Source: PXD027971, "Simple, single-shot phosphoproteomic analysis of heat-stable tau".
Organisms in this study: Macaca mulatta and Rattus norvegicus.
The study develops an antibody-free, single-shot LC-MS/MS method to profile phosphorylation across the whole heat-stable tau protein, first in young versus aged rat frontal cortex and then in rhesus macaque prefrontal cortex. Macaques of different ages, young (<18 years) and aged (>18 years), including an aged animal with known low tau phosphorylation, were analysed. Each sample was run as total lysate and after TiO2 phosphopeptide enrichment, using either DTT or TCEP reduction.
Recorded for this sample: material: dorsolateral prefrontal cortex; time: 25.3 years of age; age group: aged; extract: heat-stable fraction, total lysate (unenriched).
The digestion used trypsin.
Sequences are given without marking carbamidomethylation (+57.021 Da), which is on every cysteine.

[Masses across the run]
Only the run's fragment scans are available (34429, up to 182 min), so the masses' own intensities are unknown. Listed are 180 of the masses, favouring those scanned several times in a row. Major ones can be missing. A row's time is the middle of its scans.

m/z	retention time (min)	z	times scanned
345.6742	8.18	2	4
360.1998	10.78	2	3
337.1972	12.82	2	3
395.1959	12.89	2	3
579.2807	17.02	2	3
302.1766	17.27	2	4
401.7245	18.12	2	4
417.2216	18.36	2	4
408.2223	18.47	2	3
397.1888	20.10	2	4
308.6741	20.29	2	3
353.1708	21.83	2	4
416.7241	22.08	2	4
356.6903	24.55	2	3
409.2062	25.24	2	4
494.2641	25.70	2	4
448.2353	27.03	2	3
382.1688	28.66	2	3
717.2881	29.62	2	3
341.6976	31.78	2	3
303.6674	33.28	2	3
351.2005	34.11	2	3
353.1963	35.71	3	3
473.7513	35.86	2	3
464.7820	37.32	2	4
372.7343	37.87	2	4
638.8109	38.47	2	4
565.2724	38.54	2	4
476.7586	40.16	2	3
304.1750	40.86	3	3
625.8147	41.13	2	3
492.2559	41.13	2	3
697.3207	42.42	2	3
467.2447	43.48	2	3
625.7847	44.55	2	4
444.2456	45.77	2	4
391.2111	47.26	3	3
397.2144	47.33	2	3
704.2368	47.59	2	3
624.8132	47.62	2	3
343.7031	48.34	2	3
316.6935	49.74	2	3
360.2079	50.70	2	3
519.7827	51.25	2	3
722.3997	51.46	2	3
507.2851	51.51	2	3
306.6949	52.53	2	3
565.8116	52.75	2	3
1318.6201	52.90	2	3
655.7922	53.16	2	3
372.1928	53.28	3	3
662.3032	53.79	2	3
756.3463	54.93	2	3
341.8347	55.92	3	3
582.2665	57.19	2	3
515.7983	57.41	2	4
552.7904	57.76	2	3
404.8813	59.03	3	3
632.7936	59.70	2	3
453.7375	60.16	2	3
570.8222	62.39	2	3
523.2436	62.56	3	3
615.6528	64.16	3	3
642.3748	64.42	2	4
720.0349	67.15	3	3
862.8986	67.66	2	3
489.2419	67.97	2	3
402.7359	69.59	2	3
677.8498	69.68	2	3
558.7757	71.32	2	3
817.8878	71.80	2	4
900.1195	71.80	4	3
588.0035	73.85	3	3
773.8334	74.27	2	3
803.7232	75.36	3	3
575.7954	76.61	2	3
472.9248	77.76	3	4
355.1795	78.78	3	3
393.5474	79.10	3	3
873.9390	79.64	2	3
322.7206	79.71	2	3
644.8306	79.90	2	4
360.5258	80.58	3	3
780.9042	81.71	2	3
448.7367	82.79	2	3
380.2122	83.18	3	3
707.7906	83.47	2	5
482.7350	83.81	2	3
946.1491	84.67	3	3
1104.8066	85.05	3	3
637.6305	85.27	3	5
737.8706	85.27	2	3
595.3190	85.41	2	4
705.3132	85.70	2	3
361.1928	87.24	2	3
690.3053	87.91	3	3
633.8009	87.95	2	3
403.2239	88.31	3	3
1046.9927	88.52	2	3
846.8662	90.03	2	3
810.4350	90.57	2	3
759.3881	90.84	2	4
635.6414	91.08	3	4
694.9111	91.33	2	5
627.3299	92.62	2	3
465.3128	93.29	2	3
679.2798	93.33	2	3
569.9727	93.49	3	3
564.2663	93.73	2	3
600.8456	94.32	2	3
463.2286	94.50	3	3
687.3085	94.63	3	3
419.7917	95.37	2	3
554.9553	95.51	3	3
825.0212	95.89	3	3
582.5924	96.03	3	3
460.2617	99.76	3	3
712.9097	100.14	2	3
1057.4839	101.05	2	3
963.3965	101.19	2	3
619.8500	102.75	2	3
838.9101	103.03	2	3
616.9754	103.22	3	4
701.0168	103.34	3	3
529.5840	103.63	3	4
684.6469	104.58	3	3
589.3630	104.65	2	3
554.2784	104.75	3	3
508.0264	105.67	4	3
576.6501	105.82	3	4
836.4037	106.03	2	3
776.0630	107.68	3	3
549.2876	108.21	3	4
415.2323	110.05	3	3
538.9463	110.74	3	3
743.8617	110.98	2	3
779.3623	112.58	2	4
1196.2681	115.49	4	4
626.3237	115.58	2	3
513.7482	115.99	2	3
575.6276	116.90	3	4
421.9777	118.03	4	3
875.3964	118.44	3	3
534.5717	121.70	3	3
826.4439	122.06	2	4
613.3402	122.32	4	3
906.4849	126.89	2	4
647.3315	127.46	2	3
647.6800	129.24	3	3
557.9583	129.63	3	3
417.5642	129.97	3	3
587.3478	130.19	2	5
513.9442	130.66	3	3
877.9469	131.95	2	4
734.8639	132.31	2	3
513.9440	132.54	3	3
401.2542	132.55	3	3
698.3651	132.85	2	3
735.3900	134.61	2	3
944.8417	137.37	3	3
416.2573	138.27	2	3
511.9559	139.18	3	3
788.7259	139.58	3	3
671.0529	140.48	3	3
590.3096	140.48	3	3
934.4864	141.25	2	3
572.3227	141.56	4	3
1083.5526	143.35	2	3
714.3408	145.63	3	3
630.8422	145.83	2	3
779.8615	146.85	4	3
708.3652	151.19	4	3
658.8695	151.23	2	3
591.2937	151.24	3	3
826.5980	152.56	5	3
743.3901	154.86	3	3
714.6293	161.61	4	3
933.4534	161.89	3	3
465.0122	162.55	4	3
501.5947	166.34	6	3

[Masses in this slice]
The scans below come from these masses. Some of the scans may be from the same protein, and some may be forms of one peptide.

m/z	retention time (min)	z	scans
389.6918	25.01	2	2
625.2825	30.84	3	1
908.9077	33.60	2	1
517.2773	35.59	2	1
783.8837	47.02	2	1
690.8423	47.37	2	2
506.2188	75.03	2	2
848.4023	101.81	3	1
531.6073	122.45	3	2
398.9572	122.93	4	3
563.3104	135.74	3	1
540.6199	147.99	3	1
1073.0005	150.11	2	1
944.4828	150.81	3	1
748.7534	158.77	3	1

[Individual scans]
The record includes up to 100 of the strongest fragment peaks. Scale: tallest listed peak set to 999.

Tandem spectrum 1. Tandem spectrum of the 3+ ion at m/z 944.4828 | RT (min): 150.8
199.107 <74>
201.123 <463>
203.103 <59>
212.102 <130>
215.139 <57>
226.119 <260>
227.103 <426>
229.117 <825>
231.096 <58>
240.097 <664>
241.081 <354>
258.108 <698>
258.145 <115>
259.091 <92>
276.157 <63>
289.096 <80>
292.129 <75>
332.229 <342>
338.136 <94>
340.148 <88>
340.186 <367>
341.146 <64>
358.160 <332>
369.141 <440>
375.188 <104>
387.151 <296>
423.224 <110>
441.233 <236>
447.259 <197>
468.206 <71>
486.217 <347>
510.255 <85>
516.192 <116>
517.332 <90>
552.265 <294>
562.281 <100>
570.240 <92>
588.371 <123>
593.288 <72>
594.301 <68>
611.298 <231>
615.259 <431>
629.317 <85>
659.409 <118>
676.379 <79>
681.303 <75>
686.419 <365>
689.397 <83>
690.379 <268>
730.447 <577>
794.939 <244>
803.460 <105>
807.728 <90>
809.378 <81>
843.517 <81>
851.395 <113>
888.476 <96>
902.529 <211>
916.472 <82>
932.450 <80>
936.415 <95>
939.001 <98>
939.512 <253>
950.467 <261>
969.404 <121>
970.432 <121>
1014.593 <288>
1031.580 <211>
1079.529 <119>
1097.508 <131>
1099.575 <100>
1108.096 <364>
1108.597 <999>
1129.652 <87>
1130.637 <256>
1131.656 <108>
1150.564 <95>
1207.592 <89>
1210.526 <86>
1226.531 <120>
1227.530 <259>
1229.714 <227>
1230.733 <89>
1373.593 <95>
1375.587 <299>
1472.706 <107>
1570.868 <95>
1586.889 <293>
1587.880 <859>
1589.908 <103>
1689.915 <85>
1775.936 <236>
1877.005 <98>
Proposed sequence: VEEQEPELTSTPNFVVEVIKN(+0.98)DGKK as its M+1 isotope [0.90]
Fragment annotation: a2 201.12 | b2 229.12 | y3 332.23 | b3-H2O 340.15 | int(PEL) 340.19 | b3 358.16 | int(EEQ-H2O) 369.14 | int(EEQ) 387.15 | int(PELT) 441.23 | y4 447.26 | b4-H2O 468.21 | b4 486.22 | int(EEQE) 516.19 | y5 562.28 | b5 615.26 | y6 690.38 | y7 803.46 | y16++ 888.48 | y8 902.53 | y17++ 939.00 | y9 1031.58 | y20-H2O++ 1099.58 | y20++ 1108.60 | y10 1130.64 | b11-NH3 1226.53 | b11-NH3 isotope 1227.53 | y11 1229.71 | y14 1587.88 | y16 1775.94 | y17 1877.01

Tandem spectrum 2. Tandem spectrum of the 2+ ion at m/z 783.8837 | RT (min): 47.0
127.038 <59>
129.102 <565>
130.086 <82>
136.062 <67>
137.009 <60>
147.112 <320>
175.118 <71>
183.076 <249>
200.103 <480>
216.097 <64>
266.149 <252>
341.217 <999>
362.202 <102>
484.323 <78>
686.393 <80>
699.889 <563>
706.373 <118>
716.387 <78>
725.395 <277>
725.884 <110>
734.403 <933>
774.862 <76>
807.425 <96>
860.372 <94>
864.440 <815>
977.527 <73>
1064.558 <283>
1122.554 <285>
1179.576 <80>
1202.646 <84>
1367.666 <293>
Proposed sequence: AQSTDSLGTSGSLQSK [0.99]
Fragment annotation: y1-H2O 129.10 | y1-NH3 130.09 | y1 147.11 | b2-NH3 183.08 | b2 200.10 | y3 362.20 | y7 706.37 | y8 807.43 | y9 864.44 | y10 977.53 | y11 1064.56 | y12 1179.58 | y14 1367.67

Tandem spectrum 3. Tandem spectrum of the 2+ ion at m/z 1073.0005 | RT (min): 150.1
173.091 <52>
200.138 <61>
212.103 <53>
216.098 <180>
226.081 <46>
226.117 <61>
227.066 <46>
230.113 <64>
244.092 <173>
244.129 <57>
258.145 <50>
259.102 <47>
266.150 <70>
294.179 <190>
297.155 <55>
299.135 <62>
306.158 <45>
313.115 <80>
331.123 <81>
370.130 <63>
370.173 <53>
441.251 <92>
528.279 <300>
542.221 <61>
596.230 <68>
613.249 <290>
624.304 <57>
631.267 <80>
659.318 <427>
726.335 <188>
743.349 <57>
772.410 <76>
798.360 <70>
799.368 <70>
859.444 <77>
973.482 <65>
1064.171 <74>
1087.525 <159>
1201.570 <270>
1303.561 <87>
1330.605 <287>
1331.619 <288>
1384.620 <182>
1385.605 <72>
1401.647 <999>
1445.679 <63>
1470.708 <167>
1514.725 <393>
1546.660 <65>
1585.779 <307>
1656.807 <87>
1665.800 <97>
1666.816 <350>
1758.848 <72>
Proposed sequence: GDSQTAAIAENNNSIMSFFK [0.99]
Fragment annotation: int(TA) 173.09 | int(QT-H2O) 212.10 | int(SQ) 216.10 | int(EN-H2O) 226.08 | int(TAA-H2O) 226.12 | int(QT) 230.11 | int(EN) 244.09 | int(TAA) 244.13 | y2 294.18 | int(DSQ-H2O) 313.12 | int(DSQ) 331.12 | b4-H2O 370.13 | y3 441.25 | y4 528.28 | b6-H2O 542.22 | b7-H2O 613.25 | b7 631.27 | y5 659.32 | b8-H2O 726.34 | y6 772.41 | b9-NH3 798.36 | b9-NH3 isotope 799.37 | y7 859.44 | y8 973.48 | y9 1087.53 | y10 1201.57 | y11 1330.61 | y11 isotope 1331.62 | y12-NH3 1384.62 | y12 1401.65 | y13 1514.73 | y14 1585.78 | y15 1656.81

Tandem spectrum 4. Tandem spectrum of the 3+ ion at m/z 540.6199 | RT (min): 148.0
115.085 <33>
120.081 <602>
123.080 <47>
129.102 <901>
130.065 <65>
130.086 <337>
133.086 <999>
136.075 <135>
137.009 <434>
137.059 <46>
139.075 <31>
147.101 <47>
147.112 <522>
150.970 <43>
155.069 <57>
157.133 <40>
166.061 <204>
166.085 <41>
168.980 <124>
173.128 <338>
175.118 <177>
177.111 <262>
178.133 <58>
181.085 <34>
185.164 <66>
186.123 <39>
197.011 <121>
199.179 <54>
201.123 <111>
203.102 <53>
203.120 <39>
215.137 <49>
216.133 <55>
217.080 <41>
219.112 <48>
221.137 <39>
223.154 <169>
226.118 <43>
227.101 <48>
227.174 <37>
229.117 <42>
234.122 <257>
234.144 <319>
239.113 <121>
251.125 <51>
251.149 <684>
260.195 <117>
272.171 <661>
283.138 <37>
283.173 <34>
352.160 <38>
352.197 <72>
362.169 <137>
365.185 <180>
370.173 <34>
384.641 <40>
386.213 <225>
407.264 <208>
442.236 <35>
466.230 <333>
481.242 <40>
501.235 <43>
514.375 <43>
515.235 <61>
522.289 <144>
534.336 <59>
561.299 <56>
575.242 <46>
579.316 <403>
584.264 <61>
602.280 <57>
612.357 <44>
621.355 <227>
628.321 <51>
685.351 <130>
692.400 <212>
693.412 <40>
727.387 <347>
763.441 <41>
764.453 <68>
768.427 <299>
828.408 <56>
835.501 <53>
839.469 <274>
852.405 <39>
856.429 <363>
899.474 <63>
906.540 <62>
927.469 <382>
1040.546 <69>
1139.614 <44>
Proposed sequence: LHTEGDKAFVDFLK [0.99]
Fragment annotation: immonium F 120.08 | y1-H2O 129.10 | y1-NH3 130.09 | y1 147.11 | a2 223.15 | b2 251.15 | y2 260.20 | b3 352.20 | int(FVD) 362.17 | y3 407.26 | b4 481.24 | y4 522.29 | y10-H2O++ 561.30 | y5 621.36 | y12++ 685.35 | y6 768.43 | y7 839.47 | y10 1139.61

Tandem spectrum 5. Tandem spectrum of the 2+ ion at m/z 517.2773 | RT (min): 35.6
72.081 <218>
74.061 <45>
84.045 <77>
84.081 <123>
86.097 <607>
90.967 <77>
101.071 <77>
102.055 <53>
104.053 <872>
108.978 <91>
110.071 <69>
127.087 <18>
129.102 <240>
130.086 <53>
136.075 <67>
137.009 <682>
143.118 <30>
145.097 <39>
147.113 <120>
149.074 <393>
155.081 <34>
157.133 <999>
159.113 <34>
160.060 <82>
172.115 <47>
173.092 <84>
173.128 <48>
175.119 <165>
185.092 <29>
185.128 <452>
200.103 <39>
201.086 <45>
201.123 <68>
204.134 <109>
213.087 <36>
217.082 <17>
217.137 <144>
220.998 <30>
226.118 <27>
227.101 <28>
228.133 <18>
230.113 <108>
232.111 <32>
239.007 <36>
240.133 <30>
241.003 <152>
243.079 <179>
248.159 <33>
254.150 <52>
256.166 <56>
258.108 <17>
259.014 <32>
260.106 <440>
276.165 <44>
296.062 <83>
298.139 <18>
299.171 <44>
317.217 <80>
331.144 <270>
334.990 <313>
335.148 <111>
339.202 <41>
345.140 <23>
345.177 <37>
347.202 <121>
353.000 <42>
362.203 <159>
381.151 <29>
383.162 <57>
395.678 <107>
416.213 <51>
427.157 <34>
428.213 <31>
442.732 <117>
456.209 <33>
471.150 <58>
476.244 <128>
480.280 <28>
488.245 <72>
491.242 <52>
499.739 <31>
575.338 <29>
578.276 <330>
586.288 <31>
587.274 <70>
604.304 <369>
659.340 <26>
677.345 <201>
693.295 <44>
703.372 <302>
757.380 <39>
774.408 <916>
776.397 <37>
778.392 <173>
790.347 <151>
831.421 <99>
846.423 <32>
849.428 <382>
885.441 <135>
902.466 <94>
Proposed sequence: AIATVSENTK [0.99]
Fragment annotation: immonium V 72.08 | immonium T 74.06 | immonium E-H2O 84.05 | immonium K-NH3 84.08 | immonium L/I 86.10 | immonium E 102.06 | y1-H2O 129.10 | y1-NH3 130.09 | y1 147.11 | a2 157.13 | b2 185.13 | y2 248.16 | b3 256.17 | b4-H2O 339.20 | int(ENT) 345.14 | y3-NH3 345.18 | y3 362.20 | y8-H2O++ 416.21 | y4 491.24 | y5 578.28 | y6-H2O 659.34 | y6 677.35 | y7 778.39 | y8-H2O 831.42 | y8 849.43
Looks chimeric with: MQAVQEATR, charge 2, m/z 517.26; its peaks: y1 175.12 | b2 260.11 | y2 276.17 | b3 331.14 | y3 347.20 | y4 476.24 | y5 604.30 | y6 703.37 | y7 774.41 | y8 902.47

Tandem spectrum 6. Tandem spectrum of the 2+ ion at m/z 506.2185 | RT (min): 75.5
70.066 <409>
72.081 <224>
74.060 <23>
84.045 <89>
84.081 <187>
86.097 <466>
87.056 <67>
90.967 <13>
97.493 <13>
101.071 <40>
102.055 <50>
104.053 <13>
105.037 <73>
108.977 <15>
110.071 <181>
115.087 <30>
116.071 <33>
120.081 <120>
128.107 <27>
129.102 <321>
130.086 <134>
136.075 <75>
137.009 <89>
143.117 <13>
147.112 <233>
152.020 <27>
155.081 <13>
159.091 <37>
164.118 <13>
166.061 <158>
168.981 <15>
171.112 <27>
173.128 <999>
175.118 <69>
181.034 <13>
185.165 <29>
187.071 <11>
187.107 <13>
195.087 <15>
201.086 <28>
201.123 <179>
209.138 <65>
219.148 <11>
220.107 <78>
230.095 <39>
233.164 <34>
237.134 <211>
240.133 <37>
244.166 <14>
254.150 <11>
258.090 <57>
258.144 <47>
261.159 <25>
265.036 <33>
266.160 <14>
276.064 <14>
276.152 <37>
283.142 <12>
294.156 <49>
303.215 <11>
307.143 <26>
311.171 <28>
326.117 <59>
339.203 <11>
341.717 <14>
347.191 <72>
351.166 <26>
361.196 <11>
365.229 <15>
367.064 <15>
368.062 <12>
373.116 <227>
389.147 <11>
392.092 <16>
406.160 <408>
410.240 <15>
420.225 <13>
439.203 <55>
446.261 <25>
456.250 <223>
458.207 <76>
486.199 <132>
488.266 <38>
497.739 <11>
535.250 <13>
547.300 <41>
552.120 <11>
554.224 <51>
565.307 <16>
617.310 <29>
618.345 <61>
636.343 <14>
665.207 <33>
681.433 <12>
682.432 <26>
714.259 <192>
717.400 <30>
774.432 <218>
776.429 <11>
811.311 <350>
Proposed sequence: TVPCT(+79.97)TRP [0.50]; else TVPCTT(+79.97)RP [0.35]
These differ only in where the modification sits.
Fragment annotation under the best match: immonium P 70.07 | immonium V 72.08 | a1 74.06 | y1 116.07 | a2 173.13 | b2 201.12 | y6++ 406.16 | y4-H3PO4 456.25 | b4 458.21 | y4 554.22 | y5 714.26 | y6 811.31

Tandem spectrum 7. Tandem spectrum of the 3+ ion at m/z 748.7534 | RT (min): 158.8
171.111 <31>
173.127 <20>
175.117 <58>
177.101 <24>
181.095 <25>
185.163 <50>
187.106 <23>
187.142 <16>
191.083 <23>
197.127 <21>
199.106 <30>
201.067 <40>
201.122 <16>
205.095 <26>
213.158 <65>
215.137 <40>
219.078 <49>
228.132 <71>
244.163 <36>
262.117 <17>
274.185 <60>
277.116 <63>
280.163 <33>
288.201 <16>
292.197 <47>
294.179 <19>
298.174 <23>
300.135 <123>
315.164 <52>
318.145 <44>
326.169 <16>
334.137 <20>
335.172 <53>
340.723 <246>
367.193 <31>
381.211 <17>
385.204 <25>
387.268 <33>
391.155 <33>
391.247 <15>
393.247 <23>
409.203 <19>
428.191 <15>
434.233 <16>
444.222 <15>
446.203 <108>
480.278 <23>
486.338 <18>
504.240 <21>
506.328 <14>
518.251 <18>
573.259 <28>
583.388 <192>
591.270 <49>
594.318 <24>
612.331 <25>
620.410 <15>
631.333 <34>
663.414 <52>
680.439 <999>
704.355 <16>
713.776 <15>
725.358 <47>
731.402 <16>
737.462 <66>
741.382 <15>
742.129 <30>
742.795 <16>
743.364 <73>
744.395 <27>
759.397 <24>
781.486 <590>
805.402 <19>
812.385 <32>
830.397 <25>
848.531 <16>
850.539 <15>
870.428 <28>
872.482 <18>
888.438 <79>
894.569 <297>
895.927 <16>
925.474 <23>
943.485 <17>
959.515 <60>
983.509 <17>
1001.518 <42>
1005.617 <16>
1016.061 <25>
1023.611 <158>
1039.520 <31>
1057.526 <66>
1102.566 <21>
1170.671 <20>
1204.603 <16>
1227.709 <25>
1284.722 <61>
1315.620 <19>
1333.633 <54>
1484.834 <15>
Proposed sequence: unidentified

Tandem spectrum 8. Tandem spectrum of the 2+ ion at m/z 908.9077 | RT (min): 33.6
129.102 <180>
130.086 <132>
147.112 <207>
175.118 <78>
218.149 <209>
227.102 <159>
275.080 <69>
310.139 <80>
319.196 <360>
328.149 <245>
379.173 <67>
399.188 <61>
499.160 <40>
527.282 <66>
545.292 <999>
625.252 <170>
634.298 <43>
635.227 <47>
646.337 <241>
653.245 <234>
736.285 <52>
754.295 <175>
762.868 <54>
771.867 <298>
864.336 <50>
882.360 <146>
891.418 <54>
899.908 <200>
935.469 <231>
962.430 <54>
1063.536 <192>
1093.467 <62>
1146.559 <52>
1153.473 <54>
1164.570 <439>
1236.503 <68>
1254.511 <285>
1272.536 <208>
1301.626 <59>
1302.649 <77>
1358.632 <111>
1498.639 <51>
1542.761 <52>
Proposed sequence: CNPSGHTQSTTTPETAK [0.99]
Fragment annotation: y1-H2O 129.10 | y1-NH3 130.09 | y1 147.11 | y2 218.15 | int(PE) 227.10 | b2 275.08 | int(TPE-H2O) 310.14 | y3 319.20 | int(TPE) 328.15 | int(PSGH) 379.17 | int(PETA) 399.19 | b5-NH3 499.16 | y5-H2O 527.28 | y5 545.29 | a6 625.25 | b6-H2O 635.23 | y6 646.34 | b6 653.25 | b7-H2O 736.29 | b7 754.30 | y15-H2O++ 762.87 | y15++ 771.87 | b8-H2O 864.34 | b8 882.36 | prec-H2O++ 899.91 | y9 935.47 | y10 1063.54 | y11-H2O 1146.56 | b11-H2O 1153.47 | y11 1164.57 | b12-H2O 1254.51 | b12 1272.54 | y12 1301.63 | y13 1358.63 | b14 1498.64 | y15 1542.76

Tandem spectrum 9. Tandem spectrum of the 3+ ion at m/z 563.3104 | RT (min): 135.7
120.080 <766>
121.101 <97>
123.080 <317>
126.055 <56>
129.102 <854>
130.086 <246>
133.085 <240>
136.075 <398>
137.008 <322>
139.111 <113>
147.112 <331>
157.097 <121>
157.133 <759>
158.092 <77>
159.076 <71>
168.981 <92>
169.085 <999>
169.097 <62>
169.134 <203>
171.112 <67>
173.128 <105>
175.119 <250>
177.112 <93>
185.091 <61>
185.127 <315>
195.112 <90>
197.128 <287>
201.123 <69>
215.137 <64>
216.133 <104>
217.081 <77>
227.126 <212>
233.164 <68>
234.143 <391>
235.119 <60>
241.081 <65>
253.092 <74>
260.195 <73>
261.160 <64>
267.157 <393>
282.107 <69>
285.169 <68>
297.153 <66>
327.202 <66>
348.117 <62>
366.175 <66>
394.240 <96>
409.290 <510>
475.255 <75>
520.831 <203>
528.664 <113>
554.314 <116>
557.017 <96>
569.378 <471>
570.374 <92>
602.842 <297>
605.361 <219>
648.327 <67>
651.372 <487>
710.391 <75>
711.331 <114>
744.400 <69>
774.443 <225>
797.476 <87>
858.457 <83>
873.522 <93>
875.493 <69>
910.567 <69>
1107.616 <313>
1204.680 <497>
Proposed sequence: LADSPPPHVWQLISK [0.99]
Fragment annotation: y1-H2O 129.10 | y1-NH3 130.09 | y1 147.11 | a2 157.13 | b2 185.13 | y2-H2O 216.13 | y2 234.14 | y9++ 554.31 | y10++ 602.84 | y11++ 651.37 | y6 774.44 | y7 873.52 | y9 1107.62 | y10 1204.68

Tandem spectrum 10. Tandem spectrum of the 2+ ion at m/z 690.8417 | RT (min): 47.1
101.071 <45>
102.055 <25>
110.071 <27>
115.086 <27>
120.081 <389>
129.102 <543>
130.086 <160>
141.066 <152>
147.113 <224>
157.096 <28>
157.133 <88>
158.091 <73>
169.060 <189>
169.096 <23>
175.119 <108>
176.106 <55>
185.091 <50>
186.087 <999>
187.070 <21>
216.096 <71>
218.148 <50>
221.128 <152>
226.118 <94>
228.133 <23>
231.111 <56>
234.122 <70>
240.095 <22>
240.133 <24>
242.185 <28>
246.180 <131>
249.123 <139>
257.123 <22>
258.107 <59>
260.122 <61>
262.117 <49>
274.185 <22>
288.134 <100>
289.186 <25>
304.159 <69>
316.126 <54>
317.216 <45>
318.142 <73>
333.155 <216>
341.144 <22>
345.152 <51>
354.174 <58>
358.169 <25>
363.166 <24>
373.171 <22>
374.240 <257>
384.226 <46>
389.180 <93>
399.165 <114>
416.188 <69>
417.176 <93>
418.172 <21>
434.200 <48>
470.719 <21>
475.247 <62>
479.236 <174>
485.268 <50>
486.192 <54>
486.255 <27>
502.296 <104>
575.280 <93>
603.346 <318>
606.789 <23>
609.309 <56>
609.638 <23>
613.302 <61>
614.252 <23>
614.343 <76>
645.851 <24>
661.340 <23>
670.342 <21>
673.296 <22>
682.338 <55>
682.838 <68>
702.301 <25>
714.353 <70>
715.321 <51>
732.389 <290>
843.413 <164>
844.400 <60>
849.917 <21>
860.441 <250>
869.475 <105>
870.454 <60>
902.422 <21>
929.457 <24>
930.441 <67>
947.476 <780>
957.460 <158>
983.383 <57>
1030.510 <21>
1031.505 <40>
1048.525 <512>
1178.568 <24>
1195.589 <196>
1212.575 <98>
Proposed sequence: ANFTSQETQGAVK [0.99]
Fragment annotation: immonium Q 101.07 | immonium E 102.06 | immonium F 120.08 | y1-H2O 129.10 | y1-NH3 130.09 | y1 147.11 | a2 158.09 | b2-NH3 169.06 | b2 186.09 | int(SQ) 216.10 | int(FT-CO) 221.13 | int(GAV) 228.13 | int(FT-H2O) 231.11 | int(NF-CO) 234.12 | int(QE-H2O) 240.10 | y2 246.18 | int(FT) 249.12 | int(QGA) 257.12 | int(QE) 258.11 | int(NF) 262.12 | b3-NH3 316.13 | y3 317.22 | b3 333.16 | int(NFT-H2O) 345.15 | int(TQGA) 358.17 | int(NFT) 363.17 | y4 374.24 | b4-H2O 416.19 | b4-NH3 417.18 | b4 434.20 | y5-NH3 485.27 | y5 502.30 | y6 603.35 | y7 732.39 | y8-NH3 843.41 | y8 860.44 | y9-H2O 929.46 | y9-NH3 930.44 | y9 947.48 | y10-H2O 1030.51 | y10-NH3 1031.51 | y10 1048.53 | y11-NH3 1178.57 | y11 1195.59

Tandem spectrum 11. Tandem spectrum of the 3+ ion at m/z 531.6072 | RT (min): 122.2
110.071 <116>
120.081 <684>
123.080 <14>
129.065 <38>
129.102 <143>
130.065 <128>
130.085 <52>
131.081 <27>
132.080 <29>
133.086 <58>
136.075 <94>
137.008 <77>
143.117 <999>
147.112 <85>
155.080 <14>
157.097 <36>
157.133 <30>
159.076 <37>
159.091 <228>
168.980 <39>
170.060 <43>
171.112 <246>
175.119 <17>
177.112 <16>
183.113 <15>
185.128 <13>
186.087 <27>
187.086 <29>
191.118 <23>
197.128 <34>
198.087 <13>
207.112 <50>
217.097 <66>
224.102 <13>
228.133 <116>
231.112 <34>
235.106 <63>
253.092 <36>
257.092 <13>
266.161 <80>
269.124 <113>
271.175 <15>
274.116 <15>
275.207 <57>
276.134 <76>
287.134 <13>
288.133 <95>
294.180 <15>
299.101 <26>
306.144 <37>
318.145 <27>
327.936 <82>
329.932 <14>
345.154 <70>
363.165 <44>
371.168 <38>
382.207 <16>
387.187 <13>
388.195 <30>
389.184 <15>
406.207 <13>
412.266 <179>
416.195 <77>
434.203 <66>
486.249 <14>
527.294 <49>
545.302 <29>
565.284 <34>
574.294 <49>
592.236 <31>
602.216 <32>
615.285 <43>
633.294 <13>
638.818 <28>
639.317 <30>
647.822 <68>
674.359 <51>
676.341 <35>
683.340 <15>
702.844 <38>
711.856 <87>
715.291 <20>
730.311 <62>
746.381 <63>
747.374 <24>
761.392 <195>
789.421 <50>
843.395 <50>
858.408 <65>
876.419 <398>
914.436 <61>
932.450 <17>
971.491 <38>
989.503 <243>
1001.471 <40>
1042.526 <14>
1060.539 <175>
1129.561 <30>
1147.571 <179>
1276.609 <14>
Proposed sequence: AVGAFSAIDSFDHKK [0.99]
Fragment annotation: immonium H 110.07 | immonium F 120.08 | int(GA) 129.07 | y1-H2O 129.10 | y1-NH3 130.09 | int(SA-CO) 131.08 | a2 143.12 | y1 147.11 | int(VG) 157.10 | int(AI-CO) 157.13 | int(SA) 159.08 | b2 171.11 | int(AI) 185.13 | int(FS-CO) 207.11 | int(FS-H2O) 217.10 | b3 228.13 | int(FS) 235.11 | int(DH) 253.09 | int(HK) 266.16 | y2 275.21 | int(GAF) 276.13 | int(AFS-H2O) 288.13 | int(AFS) 306.14 | int(GAFS) 363.17 | int(SAID) 387.19 | y3 412.27 | y8-H2O++ 486.25 | y4 527.29 | y10-H2O++ 565.28 | y10++ 574.29 | y11-H2O++ 638.82 | y11-H2O++ isotope 639.32 | y11++ 647.82 | y5 674.36 | y12++ 683.34 | y13-H2O++ 702.84 | y13++ 711.86 | y6 761.39 | y7-H2O 858.41 | y7 876.42 | y8-H2O 971.49 | y8 989.50 | y9-H2O 1042.53 | y9 1060.54 | y10-H2O 1129.56 | y10 1147.57

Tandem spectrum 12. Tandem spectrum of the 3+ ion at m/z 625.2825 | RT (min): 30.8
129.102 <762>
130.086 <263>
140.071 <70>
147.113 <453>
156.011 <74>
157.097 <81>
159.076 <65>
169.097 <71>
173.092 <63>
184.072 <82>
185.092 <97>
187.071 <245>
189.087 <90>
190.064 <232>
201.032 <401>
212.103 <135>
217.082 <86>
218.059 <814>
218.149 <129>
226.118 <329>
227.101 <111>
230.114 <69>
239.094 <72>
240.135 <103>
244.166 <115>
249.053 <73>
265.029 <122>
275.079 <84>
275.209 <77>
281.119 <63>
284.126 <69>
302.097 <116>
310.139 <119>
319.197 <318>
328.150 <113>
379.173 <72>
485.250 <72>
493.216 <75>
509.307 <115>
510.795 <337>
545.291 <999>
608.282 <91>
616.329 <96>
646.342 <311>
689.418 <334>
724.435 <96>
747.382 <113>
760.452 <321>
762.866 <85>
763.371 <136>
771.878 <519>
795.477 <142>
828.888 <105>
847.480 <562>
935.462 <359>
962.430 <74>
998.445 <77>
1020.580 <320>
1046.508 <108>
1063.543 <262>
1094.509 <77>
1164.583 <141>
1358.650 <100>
Relative to scan 8, the neutral mass is about 57.02 Da heavier. Shared peaks include that scan's y3, y5, y6, y9, y10, y11, y13 and y15++.
Proposed sequence: GCNPSGHTQSTTTPETAK [0.99]
Fragment annotation: y1-H2O 129.10 | y1-NH3 130.09 | y1 147.11 | int(PS-CO) 157.10 | int(TA) 173.09 | int(PS) 185.09 | int(ST) 189.09 | a2 190.06 | int(NP) 212.10 | b2 218.06 | y2 218.15 | int(PE) 227.10 | int(TQ) 230.11 | int(CN) 275.08 | int(TPE-H2O) 310.14 | y3 319.20 | int(TPE) 328.15 | int(PSGH) 379.17 | y5 545.29 | y6 646.34 | y7 747.38 | y15-H2O++ 762.87 | y15-NH3++ 763.37 | y15++ 771.88 | y16++ 828.89 | y9 935.46 | y10-NH3 1046.51 | y10 1063.54 | y11 1164.58 | y13 1358.65

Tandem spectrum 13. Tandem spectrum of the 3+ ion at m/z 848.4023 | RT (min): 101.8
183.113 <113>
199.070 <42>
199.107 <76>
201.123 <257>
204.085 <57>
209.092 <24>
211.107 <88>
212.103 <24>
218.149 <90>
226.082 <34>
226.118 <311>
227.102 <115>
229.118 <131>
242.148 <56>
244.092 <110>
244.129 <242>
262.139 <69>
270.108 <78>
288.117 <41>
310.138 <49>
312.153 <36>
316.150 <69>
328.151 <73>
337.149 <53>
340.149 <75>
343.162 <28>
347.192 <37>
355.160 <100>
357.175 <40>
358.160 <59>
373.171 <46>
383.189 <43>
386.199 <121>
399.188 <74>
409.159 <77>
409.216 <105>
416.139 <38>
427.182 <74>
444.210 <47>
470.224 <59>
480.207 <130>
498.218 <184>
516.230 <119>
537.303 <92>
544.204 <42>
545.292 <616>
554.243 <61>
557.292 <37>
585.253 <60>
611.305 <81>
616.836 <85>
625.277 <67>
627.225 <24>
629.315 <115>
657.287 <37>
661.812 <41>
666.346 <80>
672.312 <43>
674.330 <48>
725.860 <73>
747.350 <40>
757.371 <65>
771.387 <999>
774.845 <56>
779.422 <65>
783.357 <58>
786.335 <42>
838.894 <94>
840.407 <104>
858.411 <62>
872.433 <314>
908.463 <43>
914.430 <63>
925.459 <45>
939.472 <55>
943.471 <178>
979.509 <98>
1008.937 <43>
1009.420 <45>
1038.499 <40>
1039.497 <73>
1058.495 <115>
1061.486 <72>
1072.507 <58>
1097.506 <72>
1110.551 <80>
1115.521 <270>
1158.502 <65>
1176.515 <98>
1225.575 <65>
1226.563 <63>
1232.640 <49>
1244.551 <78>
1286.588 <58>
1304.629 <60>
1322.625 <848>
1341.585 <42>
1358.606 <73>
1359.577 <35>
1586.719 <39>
Proposed sequence: EVESALQTVDLNEGDATPEPTEAK [0.99]
Fragment annotation: int(TP) 199.11 | a2 201.12 | int(PE-H2O) 209.09 | b2-H2O 211.11 | y2 218.15 | int(NE-H2O) 226.08 | int(PE) 227.10 | b2 229.12 | int(LQ) 242.15 | int(NE) 244.09 | int(ESA-H2O) 270.11 | int(ESA) 288.12 | int(TPE-H2O) 310.14 | int(VES) 316.15 | int(TPE) 328.15 | b3-H2O 340.15 | int(DLN) 343.16 | y3 347.19 | int(LNE) 357.18 | b3 358.16 | y7++ 386.20 | int(ATPE) 399.19 | int(NEGD) 416.14 | b4-H2O 427.18 | int(QTVD) 444.21 | b5-H2O 498.22 | b5 516.23 | y5 545.29 | int(PEPTE) 554.24 | b6-H2O 611.31 | int(PEPTEA) 625.28 | b6 629.32 | y6 674.33 | b7 757.37 | y7 771.39 | b8-H2O 840.41 | b8 858.41 | y8 872.43 | y9-H2O 925.46 | b9-H2O 939.47 | y9 943.47 | y10 1058.50 | b10 1072.51 | y11-H2O 1097.51 | y11 1115.52 | y12-H2O 1226.56 | y12 1244.55 | y13-NH3 1341.59 | y13 1358.61 | y15 1586.72

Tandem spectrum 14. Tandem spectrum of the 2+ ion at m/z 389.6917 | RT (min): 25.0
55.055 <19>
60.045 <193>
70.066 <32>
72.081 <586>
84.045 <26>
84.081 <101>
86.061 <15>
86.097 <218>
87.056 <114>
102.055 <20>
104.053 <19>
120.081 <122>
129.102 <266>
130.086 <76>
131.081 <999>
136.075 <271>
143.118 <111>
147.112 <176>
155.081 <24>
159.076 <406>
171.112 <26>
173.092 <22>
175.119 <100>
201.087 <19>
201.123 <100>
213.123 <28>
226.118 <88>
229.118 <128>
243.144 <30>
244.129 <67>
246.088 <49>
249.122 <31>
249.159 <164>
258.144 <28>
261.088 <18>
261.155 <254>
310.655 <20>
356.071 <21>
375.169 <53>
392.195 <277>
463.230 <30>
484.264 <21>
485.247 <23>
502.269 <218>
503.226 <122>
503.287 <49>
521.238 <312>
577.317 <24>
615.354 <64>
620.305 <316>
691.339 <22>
Proposed sequence: SAVEMNK [0.99]
Fragment annotation: a1 60.05 | immonium V 72.08 | immonium E-H2O 84.05 | immonium K-NH3 84.08 | immonium N 87.06 | immonium E 102.06 | immonium M 104.05 | y1-H2O 129.10 | y1-NH3 130.09 | a2 131.08 | int(AV-CO) 143.12 | y1 147.11 | b2 159.08 | int(AV) 171.11 | int(VE-CO) 201.12 | int(VE) 229.12 | y2-H2O 243.14 | y2-NH3 244.13 | int(MN) 246.09 | b3 258.14 | int(EM) 261.09 | y2 261.16 | y5++ 310.66 | y3-NH3 375.17 | y3 392.20 | y4-H2O 503.23 | y4 521.24 | y5 620.31 | y6 691.34

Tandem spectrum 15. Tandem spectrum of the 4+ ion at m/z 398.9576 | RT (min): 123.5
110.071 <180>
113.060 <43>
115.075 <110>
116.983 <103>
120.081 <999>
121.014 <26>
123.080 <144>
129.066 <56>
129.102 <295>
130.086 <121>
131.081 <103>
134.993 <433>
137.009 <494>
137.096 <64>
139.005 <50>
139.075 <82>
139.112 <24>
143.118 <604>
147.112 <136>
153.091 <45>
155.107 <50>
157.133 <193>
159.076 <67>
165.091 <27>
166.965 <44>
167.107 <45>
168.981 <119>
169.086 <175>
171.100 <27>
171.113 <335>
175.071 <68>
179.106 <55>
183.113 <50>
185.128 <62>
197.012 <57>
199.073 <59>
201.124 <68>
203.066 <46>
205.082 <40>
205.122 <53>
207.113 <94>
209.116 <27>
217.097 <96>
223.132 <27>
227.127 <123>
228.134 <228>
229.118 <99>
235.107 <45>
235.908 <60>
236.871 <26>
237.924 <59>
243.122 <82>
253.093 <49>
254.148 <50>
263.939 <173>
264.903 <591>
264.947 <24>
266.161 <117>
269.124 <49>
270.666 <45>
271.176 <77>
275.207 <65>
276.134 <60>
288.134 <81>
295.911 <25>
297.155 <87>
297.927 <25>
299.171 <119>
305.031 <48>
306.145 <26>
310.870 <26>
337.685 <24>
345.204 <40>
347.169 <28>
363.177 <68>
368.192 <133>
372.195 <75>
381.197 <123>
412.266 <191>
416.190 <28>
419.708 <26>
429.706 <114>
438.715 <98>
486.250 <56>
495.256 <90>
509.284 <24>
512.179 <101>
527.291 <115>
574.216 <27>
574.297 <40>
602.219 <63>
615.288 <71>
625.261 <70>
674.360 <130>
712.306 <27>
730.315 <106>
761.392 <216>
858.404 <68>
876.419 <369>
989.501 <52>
Same neutral mass as scan 11, at another charge. The peaks in common include that scan's y1, y2, y3, y4, y5, y6, y7 and y8.
Proposed sequence: AVGAFSAIDSFDHKK [0.99]
Fragment annotation: immonium H 110.07 | immonium F 120.08 | int(GA) 129.07 | y1-H2O 129.10 | y1-NH3 130.09 | int(SA-CO) 131.08 | a2 143.12 | y1 147.11 | int(AI-CO) 157.13 | int(SA) 159.08 | b2 171.11 | int(DS-CO) 175.07 | int(AI) 185.13 | int(ID-CO) 201.12 | int(DS) 203.07 | int(FS-CO) 207.11 | int(FS-H2O) 217.10 | b3 228.13 | int(ID) 229.12 | int(FS) 235.11 | int(DH) 253.09 | int(HK) 266.16 | a4 271.18 | y2 275.21 | int(GAF) 276.13 | int(AFS-H2O) 288.13 | b4 299.17 | int(AFS) 306.15 | y5++ 337.69 | y6-H2O++ 372.20 | y6++ 381.20 | y3 412.27 | y7-H2O++ 429.71 | y7++ 438.72 | y8-H2O++ 486.25 | y8++ 495.26 | y4-H2O 509.28 | y4 527.29 | y5 674.36 | y6 761.39 | y7-H2O 858.40 | y7 876.42 | y8 989.50

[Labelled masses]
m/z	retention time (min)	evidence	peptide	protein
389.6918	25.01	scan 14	SAVEMNK	Brain enriched myelin associated protein 1 (G7N4H9)
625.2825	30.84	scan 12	GCNPSGHTQSTTTPETAK	Brain enriched myelin associated protein 1 (G7N4H9)
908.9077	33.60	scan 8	CNPSGHTQSTTTPETAK	Brain enriched myelin associated protein 1 (G7N4H9)
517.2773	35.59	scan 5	AIATVSENTK	RABEP1
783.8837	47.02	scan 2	AQSTDSLGTSGSLQSK	RABEP1
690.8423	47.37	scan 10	ANFTSQETQGAVK	Brain enriched myelin associated protein 1 (G7N4H9)
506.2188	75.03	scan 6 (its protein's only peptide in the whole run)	TVPCT(+79.97)TRP (site uncertain)	MAGI2 (rests on one peptide)
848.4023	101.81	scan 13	EVESALQTVDLNEGDATPEPTEAK	Brain enriched myelin associated protein 1 (G7N4H9)
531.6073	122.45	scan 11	AVGAFSAIDSFDHKK	Parvalbumin (A0A8J8YLY9)
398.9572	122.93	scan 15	AVGAFSAIDSFDHKK	Parvalbumin (A0A8J8YLY9)
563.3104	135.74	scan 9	LADSPPPHVWQLISK	UBL4A
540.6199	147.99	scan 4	LHTEGDKAFVDFLK	C1QBP
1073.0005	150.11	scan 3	GDSQTAAIAENNNSIMSFFK	Brain enriched myelin associated protein 1 (G7N4H9)
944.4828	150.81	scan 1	VEEQEPELTSTPNFVVEVIKN(+0.98)DGKK as its M+1 isotope	C1QBP
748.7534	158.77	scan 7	unknown	-

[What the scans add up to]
- Scans 1 and 4: 2 peptides of Complement component 1 Q subcomponent-binding protein, mitochondrial (C1QBP, H9FZ32). These scans cover residues 74-87 and 155-179 of its 281 residues.
- Scans 2 and 5: 2 peptides of Rab GTPase-binding effector protein 1 (RABEP1, H9ESF8). These scans cover residues 90-99 and 405-420 of its 862 residues.
- Scans 3, 8, 10, 12, 13 and 14: 6 peptides of Brain enriched myelin associated protein 1 (EGK_02280, G7N4H9). These scans cover residues 273-292, 371-383, 387-404, 439-462 and 514-520 of its 614 residues.